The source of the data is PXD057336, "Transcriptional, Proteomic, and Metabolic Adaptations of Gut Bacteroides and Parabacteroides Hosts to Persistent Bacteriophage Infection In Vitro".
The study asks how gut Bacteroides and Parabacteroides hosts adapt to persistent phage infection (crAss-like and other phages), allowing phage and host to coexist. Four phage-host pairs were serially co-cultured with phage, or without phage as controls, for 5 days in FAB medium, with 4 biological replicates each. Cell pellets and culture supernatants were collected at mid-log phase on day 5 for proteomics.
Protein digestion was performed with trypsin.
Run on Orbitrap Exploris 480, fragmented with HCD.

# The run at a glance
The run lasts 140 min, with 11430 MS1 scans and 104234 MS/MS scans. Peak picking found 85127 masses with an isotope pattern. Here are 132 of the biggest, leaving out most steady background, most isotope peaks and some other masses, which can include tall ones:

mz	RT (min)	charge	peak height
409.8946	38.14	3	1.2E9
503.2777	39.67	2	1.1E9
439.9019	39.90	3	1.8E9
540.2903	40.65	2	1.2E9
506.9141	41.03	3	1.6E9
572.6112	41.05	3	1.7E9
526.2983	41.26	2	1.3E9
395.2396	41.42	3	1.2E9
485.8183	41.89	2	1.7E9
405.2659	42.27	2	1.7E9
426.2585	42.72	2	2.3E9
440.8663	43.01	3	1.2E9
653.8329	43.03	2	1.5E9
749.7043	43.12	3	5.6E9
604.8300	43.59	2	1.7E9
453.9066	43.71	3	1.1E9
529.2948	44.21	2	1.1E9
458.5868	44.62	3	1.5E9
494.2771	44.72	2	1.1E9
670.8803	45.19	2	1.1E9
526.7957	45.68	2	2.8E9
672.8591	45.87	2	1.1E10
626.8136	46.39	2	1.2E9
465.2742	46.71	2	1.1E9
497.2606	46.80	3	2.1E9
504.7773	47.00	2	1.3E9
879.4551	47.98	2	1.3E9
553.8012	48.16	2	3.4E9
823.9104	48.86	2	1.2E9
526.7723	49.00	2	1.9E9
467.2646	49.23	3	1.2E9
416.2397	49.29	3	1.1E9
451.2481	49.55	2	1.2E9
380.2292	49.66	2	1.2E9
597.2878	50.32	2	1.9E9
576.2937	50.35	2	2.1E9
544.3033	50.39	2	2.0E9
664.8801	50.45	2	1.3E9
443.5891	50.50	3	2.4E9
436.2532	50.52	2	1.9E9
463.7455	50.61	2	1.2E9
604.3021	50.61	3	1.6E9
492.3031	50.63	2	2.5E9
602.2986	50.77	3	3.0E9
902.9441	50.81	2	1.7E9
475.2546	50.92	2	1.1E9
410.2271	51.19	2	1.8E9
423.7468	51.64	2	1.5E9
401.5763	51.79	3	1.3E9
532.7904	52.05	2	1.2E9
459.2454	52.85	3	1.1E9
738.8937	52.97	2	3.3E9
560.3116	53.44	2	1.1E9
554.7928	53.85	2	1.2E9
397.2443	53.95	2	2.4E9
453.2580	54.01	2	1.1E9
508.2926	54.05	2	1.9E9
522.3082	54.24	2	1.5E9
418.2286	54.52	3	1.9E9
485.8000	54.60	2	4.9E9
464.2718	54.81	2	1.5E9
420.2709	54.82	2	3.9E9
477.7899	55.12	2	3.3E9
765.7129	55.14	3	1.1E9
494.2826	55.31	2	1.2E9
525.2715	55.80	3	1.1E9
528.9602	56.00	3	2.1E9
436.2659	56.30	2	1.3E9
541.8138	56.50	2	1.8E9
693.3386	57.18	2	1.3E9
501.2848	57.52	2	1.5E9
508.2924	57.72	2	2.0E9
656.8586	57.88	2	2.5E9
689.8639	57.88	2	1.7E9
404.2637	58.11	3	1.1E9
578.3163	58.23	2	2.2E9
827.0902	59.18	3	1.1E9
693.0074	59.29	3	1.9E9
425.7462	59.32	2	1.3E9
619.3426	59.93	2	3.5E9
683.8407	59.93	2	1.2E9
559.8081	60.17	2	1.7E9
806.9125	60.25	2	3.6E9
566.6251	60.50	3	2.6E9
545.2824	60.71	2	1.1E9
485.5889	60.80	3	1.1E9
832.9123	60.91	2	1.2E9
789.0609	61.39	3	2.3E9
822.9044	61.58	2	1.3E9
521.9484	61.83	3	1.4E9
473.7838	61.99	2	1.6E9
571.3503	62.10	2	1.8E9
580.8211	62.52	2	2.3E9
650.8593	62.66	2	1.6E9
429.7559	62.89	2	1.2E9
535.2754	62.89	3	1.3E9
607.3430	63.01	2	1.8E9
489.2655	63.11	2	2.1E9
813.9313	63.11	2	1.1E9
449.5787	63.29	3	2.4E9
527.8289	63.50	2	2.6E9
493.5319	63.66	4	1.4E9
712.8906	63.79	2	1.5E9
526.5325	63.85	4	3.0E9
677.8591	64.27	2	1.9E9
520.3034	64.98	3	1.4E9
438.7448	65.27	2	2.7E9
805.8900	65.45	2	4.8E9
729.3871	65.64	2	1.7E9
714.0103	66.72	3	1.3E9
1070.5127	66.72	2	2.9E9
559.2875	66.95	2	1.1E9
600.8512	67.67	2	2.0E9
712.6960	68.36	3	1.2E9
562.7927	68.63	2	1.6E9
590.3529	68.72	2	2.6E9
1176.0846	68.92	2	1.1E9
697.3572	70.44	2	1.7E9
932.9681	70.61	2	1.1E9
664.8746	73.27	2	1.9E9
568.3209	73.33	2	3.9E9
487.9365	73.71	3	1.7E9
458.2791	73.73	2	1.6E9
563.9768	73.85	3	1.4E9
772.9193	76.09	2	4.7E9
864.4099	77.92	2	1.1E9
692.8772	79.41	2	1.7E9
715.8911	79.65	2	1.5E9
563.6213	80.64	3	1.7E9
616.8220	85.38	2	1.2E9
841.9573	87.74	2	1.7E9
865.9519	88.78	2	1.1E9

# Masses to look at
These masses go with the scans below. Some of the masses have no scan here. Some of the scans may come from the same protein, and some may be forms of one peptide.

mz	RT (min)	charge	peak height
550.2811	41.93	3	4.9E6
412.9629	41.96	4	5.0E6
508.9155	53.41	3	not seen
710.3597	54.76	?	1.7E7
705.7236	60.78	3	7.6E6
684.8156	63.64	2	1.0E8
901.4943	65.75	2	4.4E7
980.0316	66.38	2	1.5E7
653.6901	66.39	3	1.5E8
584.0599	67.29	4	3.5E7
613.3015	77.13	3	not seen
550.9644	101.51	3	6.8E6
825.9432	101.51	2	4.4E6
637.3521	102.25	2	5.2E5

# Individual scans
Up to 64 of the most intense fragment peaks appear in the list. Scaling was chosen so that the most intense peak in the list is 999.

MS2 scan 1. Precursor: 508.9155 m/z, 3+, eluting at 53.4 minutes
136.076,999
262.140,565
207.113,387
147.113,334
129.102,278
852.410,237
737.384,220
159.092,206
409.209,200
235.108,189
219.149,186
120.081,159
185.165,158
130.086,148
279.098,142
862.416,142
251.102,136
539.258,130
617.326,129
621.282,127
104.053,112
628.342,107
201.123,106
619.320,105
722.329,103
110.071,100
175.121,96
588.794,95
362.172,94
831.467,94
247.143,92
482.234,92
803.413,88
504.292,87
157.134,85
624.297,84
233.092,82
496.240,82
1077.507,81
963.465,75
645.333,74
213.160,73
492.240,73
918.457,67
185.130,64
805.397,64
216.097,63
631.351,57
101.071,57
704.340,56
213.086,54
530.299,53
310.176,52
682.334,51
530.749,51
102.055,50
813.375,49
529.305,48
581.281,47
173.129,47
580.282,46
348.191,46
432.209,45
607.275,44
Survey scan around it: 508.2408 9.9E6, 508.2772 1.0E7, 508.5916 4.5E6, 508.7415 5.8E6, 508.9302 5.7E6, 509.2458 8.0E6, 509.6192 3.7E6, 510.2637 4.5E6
Fragment ions: 147.113 [y1]; 617.326 [y5]; 492.240 [b4]; 621.282 [b5]; 722.329 [b6]; 129.102 [y1-H2O]; 130.086 [y1-NH3]; 101.071 [immonium Q]; 102.055 [immonium E]; 104.053 [immonium M]; 120.081 [immonium F]; 159.092 [immonium W]
Possible identities:
* RFMGETWDQVQK [0.90]
Probable second peptide in the scan: YDLQDAYK, charge 2, m/z 508.24; its peaks: 279.098 [b2]; 310.176 [y2]; 496.240 [y4]; 624.297 [y5]; 737.384 [y6]; 852.410 [y7]

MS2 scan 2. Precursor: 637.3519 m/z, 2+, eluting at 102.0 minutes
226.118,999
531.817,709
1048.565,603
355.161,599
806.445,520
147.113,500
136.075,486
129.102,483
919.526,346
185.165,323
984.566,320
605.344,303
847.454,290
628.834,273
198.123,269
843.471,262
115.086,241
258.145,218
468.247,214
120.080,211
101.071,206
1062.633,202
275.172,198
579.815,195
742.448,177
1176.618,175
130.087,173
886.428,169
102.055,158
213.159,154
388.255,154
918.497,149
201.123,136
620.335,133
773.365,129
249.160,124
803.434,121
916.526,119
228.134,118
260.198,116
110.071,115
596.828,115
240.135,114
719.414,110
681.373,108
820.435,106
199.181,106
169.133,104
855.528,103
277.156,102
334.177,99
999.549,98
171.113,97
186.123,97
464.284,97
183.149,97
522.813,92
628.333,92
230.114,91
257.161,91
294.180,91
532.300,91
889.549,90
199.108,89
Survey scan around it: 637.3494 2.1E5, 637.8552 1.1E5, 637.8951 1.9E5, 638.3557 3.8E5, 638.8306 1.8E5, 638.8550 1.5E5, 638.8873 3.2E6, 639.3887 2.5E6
Fragment ions: 147.113 [y1]; 275.172 [y2]; 388.255 [y3]; 719.414 [y6]; 806.445 [y7]; 919.526 [y8]; 1048.565 [y9]; 1176.618 [y10]; 226.118 [b2]; 355.161 [b3]; 468.247 [b4]; 886.428 [b8]; 129.102 [y1-H2O]; 130.087 [y1-NH3]; 257.161 [y2-H2O]; 258.145 [y2-NH3]; 742.448 [y7-CH4SO]; 855.528 [y8-CH4SO]; 984.566 [y9-CH4SO]; 579.815 [y10-H2O 2+]; 198.123 [a2]; 605.344 [precursor-CH4SO 2+]; 628.333 [precursor-H2O 2+]; 628.834 [precursor-NH3 2+]; 201.123 [internal IS]; 101.071 [immonium Q]; 102.055 [immonium E]
Possible identities:
* PQEISAM[+15.9949]ILQK [0.90]

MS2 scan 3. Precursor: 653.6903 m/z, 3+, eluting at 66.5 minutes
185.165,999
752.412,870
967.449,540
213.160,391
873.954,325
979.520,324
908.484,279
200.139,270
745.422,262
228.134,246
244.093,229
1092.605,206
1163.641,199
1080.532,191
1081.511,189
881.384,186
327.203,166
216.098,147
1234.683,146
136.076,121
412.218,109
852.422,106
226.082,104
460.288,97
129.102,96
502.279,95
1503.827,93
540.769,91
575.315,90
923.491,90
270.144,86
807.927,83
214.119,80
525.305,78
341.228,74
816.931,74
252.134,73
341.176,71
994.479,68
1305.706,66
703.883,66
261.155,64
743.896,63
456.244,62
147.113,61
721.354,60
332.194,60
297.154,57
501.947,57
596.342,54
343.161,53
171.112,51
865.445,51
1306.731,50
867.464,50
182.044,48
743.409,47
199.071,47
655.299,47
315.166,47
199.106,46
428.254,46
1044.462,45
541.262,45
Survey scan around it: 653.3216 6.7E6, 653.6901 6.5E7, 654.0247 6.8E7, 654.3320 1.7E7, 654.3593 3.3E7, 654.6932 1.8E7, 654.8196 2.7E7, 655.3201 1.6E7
Fragment ions: 147.113 [y1]; 261.155 [y2]; 332.194 [y3]; 460.288 [y4]; 575.315 [y5]; 745.422 [y7]; 908.484 [y8]; 979.520 [y9]; 1092.605 [y10]; 1163.641 [y11]; 1234.683 [y12]; 1305.706 [y13]; 703.883 [y14 2+]; 1503.827 [y15]; 752.412 [y15 2+]; 816.931 [y16 2+]; 873.954 [y17 2+]; 923.491 [y18 2+]; 213.160 [b2]; 327.203 [b3]; 456.244 [b4]; 867.464 [b9]; 129.102 [y1-H2O]; 315.166 [y3-NH3]; 743.409 [y15-H2O 2+]; 743.896 [y15-NH3 2+]; 807.927 [y16-H2O 2+]; 865.445 [y17-NH3 2+]; 185.165 [a2]; 171.112 [internal GI]; 199.106 [internal PT]; 200.139 [internal KA]; 214.119 [internal VN]; 216.098 [internal NE-CO]; 226.082 [internal NE-H2O]; 244.093 [internal NE]; 252.134 [internal PTA-H2O]; 270.144 [internal PTA]; 343.161 [internal VNE]; 412.218 [internal PTAAA]; 525.305 [internal PTAAAL]; 136.076 [immonium Y]
Possible identities:
* IVNEPTAAALAYGIDKANK [0.99]

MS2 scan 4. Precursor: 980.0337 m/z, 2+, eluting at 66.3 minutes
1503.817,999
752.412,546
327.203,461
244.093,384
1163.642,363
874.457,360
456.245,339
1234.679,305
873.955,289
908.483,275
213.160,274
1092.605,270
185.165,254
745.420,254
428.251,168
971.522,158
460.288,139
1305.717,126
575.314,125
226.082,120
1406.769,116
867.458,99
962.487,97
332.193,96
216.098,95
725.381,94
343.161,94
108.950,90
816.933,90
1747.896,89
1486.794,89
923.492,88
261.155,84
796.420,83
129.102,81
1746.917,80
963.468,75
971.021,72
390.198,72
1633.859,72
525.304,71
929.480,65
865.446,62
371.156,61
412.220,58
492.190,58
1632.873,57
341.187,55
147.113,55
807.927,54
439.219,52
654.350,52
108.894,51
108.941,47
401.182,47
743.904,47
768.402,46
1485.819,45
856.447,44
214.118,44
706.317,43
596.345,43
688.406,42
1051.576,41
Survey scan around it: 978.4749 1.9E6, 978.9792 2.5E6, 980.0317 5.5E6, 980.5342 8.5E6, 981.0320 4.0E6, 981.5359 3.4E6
The same neutral mass as scan 3, at another charge and at about the same time. The peaks in common include that scan's y11, y12, y13, y15, y15 2+, y16 2+, y17 2+ and y18 2+.
Fragment ions: 147.113 [y1]; 261.155 [y2]; 332.193 [y3]; 460.288 [y4]; 575.314 [y5]; 688.406 [y6]; 745.420 [y7]; 908.483 [y8]; 1092.605 [y10]; 1163.642 [y11]; 1234.679 [y12]; 1305.717 [y13]; 1406.769 [y14]; 1503.817 [y15]; 752.412 [y15 2+]; 1632.873 [y16]; 816.933 [y16 2+]; 1746.917 [y17]; 873.955 [y17 2+]; 923.492 [y18 2+]; 213.160 [b2]; 327.203 [b3]; 456.245 [b4]; 654.350 [b6]; 725.381 [b7]; 796.420 [b8]; 867.458 [b9]; 1051.576 [b11]; 129.102 [y1-H2O]; 962.487 [y9-NH3]; 1485.819 [y15-H2O]; 1486.794 [y15-NH3]; 743.904 [y15-NH3 2+]; 807.927 [y16-H2O 2+]; 865.446 [y17-NH3 2+]; 439.219 [b4-NH3]; 185.165 [a2]; 428.251 [a4]; 971.021 [precursor-H2O 2+]; 971.522 [precursor-NH3 2+]; 214.118 [internal VN]; 216.098 [internal NE-CO]; 226.082 [internal NE-H2O]; 244.093 [internal NE]; 343.161 [internal VNE]; 412.220 [internal PTAAA]; 525.304 [internal PTAAAL]; 874.457 [y17 2+ iso1]
Possible identities:
* IVNEPTAAALAYGIDKANK [0.99]

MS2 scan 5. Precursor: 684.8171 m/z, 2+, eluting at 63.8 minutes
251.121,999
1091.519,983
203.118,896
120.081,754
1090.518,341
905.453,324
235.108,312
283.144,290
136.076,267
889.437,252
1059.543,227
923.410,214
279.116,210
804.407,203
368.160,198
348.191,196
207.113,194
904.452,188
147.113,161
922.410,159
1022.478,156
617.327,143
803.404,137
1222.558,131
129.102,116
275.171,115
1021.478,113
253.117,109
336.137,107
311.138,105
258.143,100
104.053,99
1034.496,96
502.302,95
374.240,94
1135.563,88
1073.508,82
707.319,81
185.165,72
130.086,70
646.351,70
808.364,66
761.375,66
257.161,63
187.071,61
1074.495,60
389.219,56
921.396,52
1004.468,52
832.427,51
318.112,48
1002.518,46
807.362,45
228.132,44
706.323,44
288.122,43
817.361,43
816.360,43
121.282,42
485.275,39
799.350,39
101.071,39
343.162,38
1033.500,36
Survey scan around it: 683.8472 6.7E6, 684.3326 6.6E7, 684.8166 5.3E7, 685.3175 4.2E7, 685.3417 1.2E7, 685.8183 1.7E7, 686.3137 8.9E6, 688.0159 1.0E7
Relative to scan 1, this peptide measures about 156.11 Da lighter. Recurring here: that scan's y1 and y5. Moved by the same mass: that scan's b4 to 336.137 (b3 here).
Fragment ions: 147.113 [y1]; 275.171 [y2]; 374.240 [y3]; 502.302 [y4]; 617.327 [y5]; 803.404 [y6]; 904.452 [y7]; 1033.500 [y8]; 1090.518 [y9]; 279.116 [b2]; 336.137 [b3]; 129.102 [y1-H2O]; 130.086 [y1-NH3]; 257.161 [y2-H2O]; 258.143 [y2-NH3]; 485.275 [y4-NH3]; 251.121 [a2]; 318.112 [internal MGE]; 343.162 [internal DQV]; 101.071 [immonium Q]; 104.053 [immonium M]; 120.081 [immonium F]
Possible identities:
* FMGETWDQVQK [0.99]
Probable second peptide in the scan: FYGLGADGTVGANK, charge 2, m/z 685.34; its peaks: 311.138 [b2]; 368.160 [b3]; 646.351 [y7]; 761.375 [y8]; 889.437 [y10]; 1002.518 [y11]; 1059.543 [y12]

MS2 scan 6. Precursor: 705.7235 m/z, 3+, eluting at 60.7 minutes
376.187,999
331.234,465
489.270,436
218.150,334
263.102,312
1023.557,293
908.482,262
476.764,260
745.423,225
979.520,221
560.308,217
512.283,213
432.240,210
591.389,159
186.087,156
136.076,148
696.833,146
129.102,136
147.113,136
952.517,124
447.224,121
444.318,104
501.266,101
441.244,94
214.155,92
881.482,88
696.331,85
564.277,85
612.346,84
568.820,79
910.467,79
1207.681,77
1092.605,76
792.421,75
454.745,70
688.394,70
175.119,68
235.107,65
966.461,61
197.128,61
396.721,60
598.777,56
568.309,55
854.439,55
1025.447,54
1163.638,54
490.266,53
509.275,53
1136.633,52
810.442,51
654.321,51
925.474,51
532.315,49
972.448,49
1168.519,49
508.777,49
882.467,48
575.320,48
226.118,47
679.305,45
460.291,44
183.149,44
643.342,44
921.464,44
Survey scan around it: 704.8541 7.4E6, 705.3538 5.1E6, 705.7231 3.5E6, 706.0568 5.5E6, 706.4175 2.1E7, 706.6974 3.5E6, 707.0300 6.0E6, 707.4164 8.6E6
Compared with scan 4, the neutral mass is about 156.10 Da heavier. Shared peaks include that scan's y1, y4, y5, y6, y7, y8, y10 and y11. Shifted by that mass: that scan's b4 to 612.346 (b5 here), b6 to 810.442 (b7 here), b7 to 881.482 (b8 here), b8 to 952.517 (b9 here), b9 to 1023.557 (b10 here).
Fragment ions: 147.113 [y1]; 460.291 [y4]; 575.320 [y5]; 688.394 [y6]; 745.423 [y7]; 908.482 [y8]; 454.745 [y8 2+]; 979.520 [y9]; 490.266 [y9 2+]; 1092.605 [y10]; 1163.638 [y11]; 612.346 [b5]; 810.442 [b7]; 881.482 [b8]; 441.244 [b8 2+]; 952.517 [b9]; 476.764 [b9 2+]; 1023.557 [b10]; 512.283 [b10 2+]; 1136.633 [b11]; 568.820 [b11 2+]; 1207.681 [b12]; 129.102 [y1-H2O]; 396.721 [b7-H2O 2+]; 432.240 [b8-H2O 2+]; 560.308 [b11-NH3 2+]; 186.087 [internal AN]; 235.107 [internal AY]; 136.076 [immonium Y]
Possible identities:
* RIVNEPTAAALAYGIDKANK [0.99]

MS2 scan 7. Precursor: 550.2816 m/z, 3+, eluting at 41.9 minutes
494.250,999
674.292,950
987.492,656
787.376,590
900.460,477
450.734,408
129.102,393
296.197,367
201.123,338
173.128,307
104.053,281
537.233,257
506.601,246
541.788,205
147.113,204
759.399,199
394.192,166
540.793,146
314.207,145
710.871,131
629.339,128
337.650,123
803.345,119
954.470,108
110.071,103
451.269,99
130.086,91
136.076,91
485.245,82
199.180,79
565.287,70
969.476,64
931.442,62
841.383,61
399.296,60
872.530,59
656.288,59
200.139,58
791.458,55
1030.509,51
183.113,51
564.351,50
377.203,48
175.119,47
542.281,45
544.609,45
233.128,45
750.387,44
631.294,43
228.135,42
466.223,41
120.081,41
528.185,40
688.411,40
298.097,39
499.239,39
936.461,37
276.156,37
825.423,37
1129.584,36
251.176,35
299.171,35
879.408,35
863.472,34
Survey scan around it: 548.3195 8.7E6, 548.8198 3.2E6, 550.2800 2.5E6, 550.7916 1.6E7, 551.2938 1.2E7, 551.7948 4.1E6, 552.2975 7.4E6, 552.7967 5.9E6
Fragment ions: 175.119 [y1]; 631.294 [y5]; 803.345 [y7]; 931.442 [y8]; 466.223 [y8 2+]; 1030.509 [y9]; 1129.584 [y10]; 565.287 [y10 2+]; 629.339 [y11 2+]; 710.871 [y12 2+]; 759.399 [y13 2+]; 506.601 [y13 3+]; 750.387 [y13-H2O 2+]; 544.609 [precursor-NH3 3+]; 104.053 [immonium M]; 136.076 [immonium Y]
Possible identities:
* MPYKVVKGDNNMPR [0.90]
Probable second peptide in the scan: ISLIHC[+57.0215]TEK, charge 2, m/z 550.79; its peaks: 147.113 [y1]; 201.123 [b2]; 276.156 [y2]; 314.207 [b3]; 377.203 [y3]; 537.233 [y4]; 564.351 [b5]; 674.292 [y5]; 787.376 [y6]; 825.423 [b7]; 900.460 [y7]; 954.470 [b8]; 987.492 [y8]

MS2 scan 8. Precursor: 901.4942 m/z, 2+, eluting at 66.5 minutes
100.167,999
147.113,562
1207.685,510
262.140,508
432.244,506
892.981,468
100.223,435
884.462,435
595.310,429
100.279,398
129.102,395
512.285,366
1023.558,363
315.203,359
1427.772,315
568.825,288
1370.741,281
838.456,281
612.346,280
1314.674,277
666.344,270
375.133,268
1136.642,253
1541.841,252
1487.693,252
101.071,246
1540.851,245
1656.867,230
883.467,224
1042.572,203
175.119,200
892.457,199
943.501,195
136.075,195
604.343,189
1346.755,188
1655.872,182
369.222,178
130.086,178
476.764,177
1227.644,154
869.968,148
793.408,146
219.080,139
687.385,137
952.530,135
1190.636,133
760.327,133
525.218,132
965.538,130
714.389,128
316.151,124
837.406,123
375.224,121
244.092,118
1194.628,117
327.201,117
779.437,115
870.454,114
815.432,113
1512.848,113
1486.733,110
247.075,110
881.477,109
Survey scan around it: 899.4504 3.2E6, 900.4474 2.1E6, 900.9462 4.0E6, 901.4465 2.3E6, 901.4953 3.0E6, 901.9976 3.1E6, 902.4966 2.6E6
Fragment ions: 147.113 [y1]; 262.140 [y2]; 375.224 [y3]; 432.244 [y4]; 595.310 [y5]; 666.344 [y6]; 779.437 [y7]; 1190.636 [y12]; 612.346 [b5]; 881.477 [b8]; 952.530 [b9]; 476.764 [b9 2+]; 1023.558 [b10]; 512.285 [b10 2+]; 1136.642 [b11]; 568.825 [b11 2+]; 1207.685 [b12]; 604.343 [b12 2+]; 1370.741 [b13]; 1427.772 [b14]; 714.389 [b14 2+]; 1540.851 [b15]; 1655.872 [b16]; 129.102 [y1-H2O]; 130.086 [y1-NH3]; 1512.848 [a15]; 892.981 [precursor-NH3 2+]; 244.092 [internal NE]; 327.201 [internal IVN]; 136.075 [immonium Y]; 1656.867 [b16 iso1]
Possible identities:
* RIVNEPTAAALAYGLDK [0.50]
* RIVNEPTAAALAYGIDK [0.50]
These differ only by I and L, which have the same mass.

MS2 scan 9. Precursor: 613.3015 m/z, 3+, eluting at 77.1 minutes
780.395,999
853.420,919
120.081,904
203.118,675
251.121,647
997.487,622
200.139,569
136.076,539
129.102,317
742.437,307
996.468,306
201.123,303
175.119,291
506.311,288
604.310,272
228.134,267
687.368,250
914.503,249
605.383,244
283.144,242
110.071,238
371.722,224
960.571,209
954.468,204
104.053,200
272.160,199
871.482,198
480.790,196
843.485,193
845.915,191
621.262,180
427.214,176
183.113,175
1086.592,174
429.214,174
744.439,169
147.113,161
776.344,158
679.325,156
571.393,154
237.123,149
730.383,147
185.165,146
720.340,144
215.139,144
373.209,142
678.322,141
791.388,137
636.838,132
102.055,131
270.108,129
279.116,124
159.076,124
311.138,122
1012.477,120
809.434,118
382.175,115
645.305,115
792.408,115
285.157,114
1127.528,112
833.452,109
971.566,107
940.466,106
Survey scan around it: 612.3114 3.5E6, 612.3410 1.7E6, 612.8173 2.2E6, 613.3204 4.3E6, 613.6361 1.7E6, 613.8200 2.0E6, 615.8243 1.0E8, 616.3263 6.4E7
Against scan 5, the neutral mass is about 469.26 Da heavier. The peaks in common include that scan's b2. Shifted by that mass: that scan's y2 to 744.439 (y6 here), y4 to 971.566 (y8 here), y5 to 1086.592 (y9 here).
Fragment ions: 175.119 [y1]; 744.439 [y6]; 971.566 [y8]; 1086.592 [y9]; 636.838 [y10 2+]; 687.368 [y11 2+]; 780.395 [y13 2+]; 845.915 [y14 2+]; 279.116 [b2]; 251.121 [a2]; 102.055 [immonium E]; 104.053 [immonium M]; 120.081 [immonium F]
Possible identities:
* FMGETWDQVQKEIAR [0.99]
Probable second peptide in the scan: TGLTPVDYFGR, charge 2, m/z 613.32; its peaks: 159.076 [b2]; 272.160 [b3]; 373.209 [b4]; 853.420 [y7]; 954.468 [y8]

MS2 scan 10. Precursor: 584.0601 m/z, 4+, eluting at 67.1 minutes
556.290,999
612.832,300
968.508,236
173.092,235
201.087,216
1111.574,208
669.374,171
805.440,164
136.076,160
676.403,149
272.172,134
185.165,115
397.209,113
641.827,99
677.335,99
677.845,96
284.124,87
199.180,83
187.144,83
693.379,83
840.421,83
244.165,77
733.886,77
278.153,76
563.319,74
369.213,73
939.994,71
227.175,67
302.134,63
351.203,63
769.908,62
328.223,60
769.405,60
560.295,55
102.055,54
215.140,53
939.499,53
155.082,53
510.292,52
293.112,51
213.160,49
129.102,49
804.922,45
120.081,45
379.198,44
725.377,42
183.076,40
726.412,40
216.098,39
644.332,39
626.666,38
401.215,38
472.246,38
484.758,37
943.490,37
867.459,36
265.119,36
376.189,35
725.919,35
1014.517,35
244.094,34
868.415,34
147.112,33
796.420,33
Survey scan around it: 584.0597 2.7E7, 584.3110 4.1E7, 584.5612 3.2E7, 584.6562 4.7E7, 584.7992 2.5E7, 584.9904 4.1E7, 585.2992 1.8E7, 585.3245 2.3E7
Against scan 4, the neutral mass is about 374.16 Da heavier. The peaks in common include that scan's b2, b7, b8, b9 and y1. Moved by the same mass, divided by the ion's charge: scan 4's y15 2+ to 939.499 (y18 2+ here).
Fragment ions: 147.112 [y1]; 278.153 [y2]; 560.295 [y10 2+]; 641.827 [y11 2+]; 733.886 [y13 2+]; 769.405 [y14 2+]; 804.922 [y15 2+]; 939.499 [y18 2+]; 626.666 [y18 3+]; 213.160 [b2]; 725.377 [b7]; 796.420 [b8]; 867.459 [b9]; 129.102 [y1-H2O]; 805.440 [b16-H2O 2+]; 185.165 [a2]; 102.055 [immonium E]; 136.076 [immonium Y]; 769.908 [y14 2+ iso1]; 939.994 [y18 2+ iso1]
Possible identities:
* IVNEPTAAALAYGIDKANKDMK [0.90]
Probable second peptide in the scan: EATILIPAGEIKDEPR, charge 3, m/z 584.66; its peaks: 201.087 [b2]; 272.172 [y2]; 302.134 [b3]; 401.215 [y3]; 644.332 [y5]; 943.490 [y8]; 1014.517 [y9]; 1111.574 [y10]

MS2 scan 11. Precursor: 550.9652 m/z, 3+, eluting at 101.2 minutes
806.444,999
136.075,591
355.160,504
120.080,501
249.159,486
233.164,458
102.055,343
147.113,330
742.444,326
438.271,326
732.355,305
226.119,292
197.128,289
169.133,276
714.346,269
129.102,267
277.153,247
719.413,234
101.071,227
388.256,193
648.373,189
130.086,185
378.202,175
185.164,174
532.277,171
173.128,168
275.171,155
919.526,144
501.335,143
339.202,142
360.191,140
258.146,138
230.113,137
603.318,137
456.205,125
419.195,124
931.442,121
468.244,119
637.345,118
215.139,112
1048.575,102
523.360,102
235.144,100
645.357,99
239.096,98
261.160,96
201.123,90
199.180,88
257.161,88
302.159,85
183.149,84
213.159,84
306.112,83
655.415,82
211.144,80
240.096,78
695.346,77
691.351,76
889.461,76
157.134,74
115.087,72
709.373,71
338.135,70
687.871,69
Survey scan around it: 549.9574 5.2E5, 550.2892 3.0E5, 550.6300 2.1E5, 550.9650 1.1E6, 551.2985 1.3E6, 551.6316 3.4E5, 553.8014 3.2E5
Relative to scan 2, the neutral mass is about 377.18 Da heavier. Recurring here: that scan's y1, y2, y3, y6, y7, y8 and y9. Shifted by that mass: scan 2's b3 to 732.355 (b6 here).
Fragment ions: 147.113 [y1]; 275.171 [y2]; 388.256 [y3]; 501.335 [y4]; 648.373 [y5]; 719.413 [y6]; 806.444 [y7]; 919.526 [y8]; 1048.575 [y9]; 637.345 [y11 2+]; 687.871 [y12 2+]; 277.153 [b2]; 378.202 [b3]; 603.318 [b5]; 732.355 [b6]; 129.102 [y1-H2O]; 130.086 [y1-NH3]; 257.161 [y2-H2O]; 258.146 [y2-NH3]; 655.415 [y6-CH4SO]; 742.444 [y7-CH4SO]; 360.191 [b3-H2O]; 714.346 [b6-H2O]; 249.159 [a2]; 173.128 [internal IS-CO]; 201.123 [internal IS]; 226.119 [internal PQ]; 306.112 [internal SAM[+15.9949]]; 355.160 [internal PQE]; 419.195 [internal ISAM[+15.9949]]; 468.244 [internal PQEI]; 101.071 [immonium Q]; 102.055 [immonium E]; 136.075 [immonium Y]
Possible identities:
* LYTPQEISAM[+15.9949]ILQK [0.99]

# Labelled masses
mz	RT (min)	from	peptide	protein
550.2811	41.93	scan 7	MPYKVVKGDNNMPR	dnaK
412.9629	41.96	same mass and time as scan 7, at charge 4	MPYKVVKGDNNMPR	dnaK
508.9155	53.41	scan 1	RFMGETWDQVQK	dnaK
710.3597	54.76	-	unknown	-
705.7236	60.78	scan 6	RIVNEPTAAALAYGIDKANK	dnaK
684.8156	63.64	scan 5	FMGETWDQVQK	dnaK
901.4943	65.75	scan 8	RIVNEPTAAALAYGLDK (I or L uncertain)	dnaK
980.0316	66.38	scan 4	IVNEPTAAALAYGIDKANK	dnaK
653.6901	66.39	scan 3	IVNEPTAAALAYGIDKANK	dnaK
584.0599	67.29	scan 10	IVNEPTAAALAYGIDKANKDMK	dnaK
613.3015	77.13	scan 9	FMGETWDQVQKEIAR	dnaK
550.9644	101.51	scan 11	LYTPQEISAM[+15.9949]ILQK	dnaK
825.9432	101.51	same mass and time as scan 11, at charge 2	LYTPQEISAM[+15.9949]ILQK	dnaK
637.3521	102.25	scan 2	PQEISAM[+15.9949]ILQK	dnaK

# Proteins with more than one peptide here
- Scans 1, 2, 3, 4, 5, 6, 7, 8, 9, 10 and 11: 10 peptides of Chaperone protein DnaK (dnaK, A0A6N2W131, Bacteroides intestinalis). These scans cover residues 71-100, 107-120 and 165-187 of its 639 residues.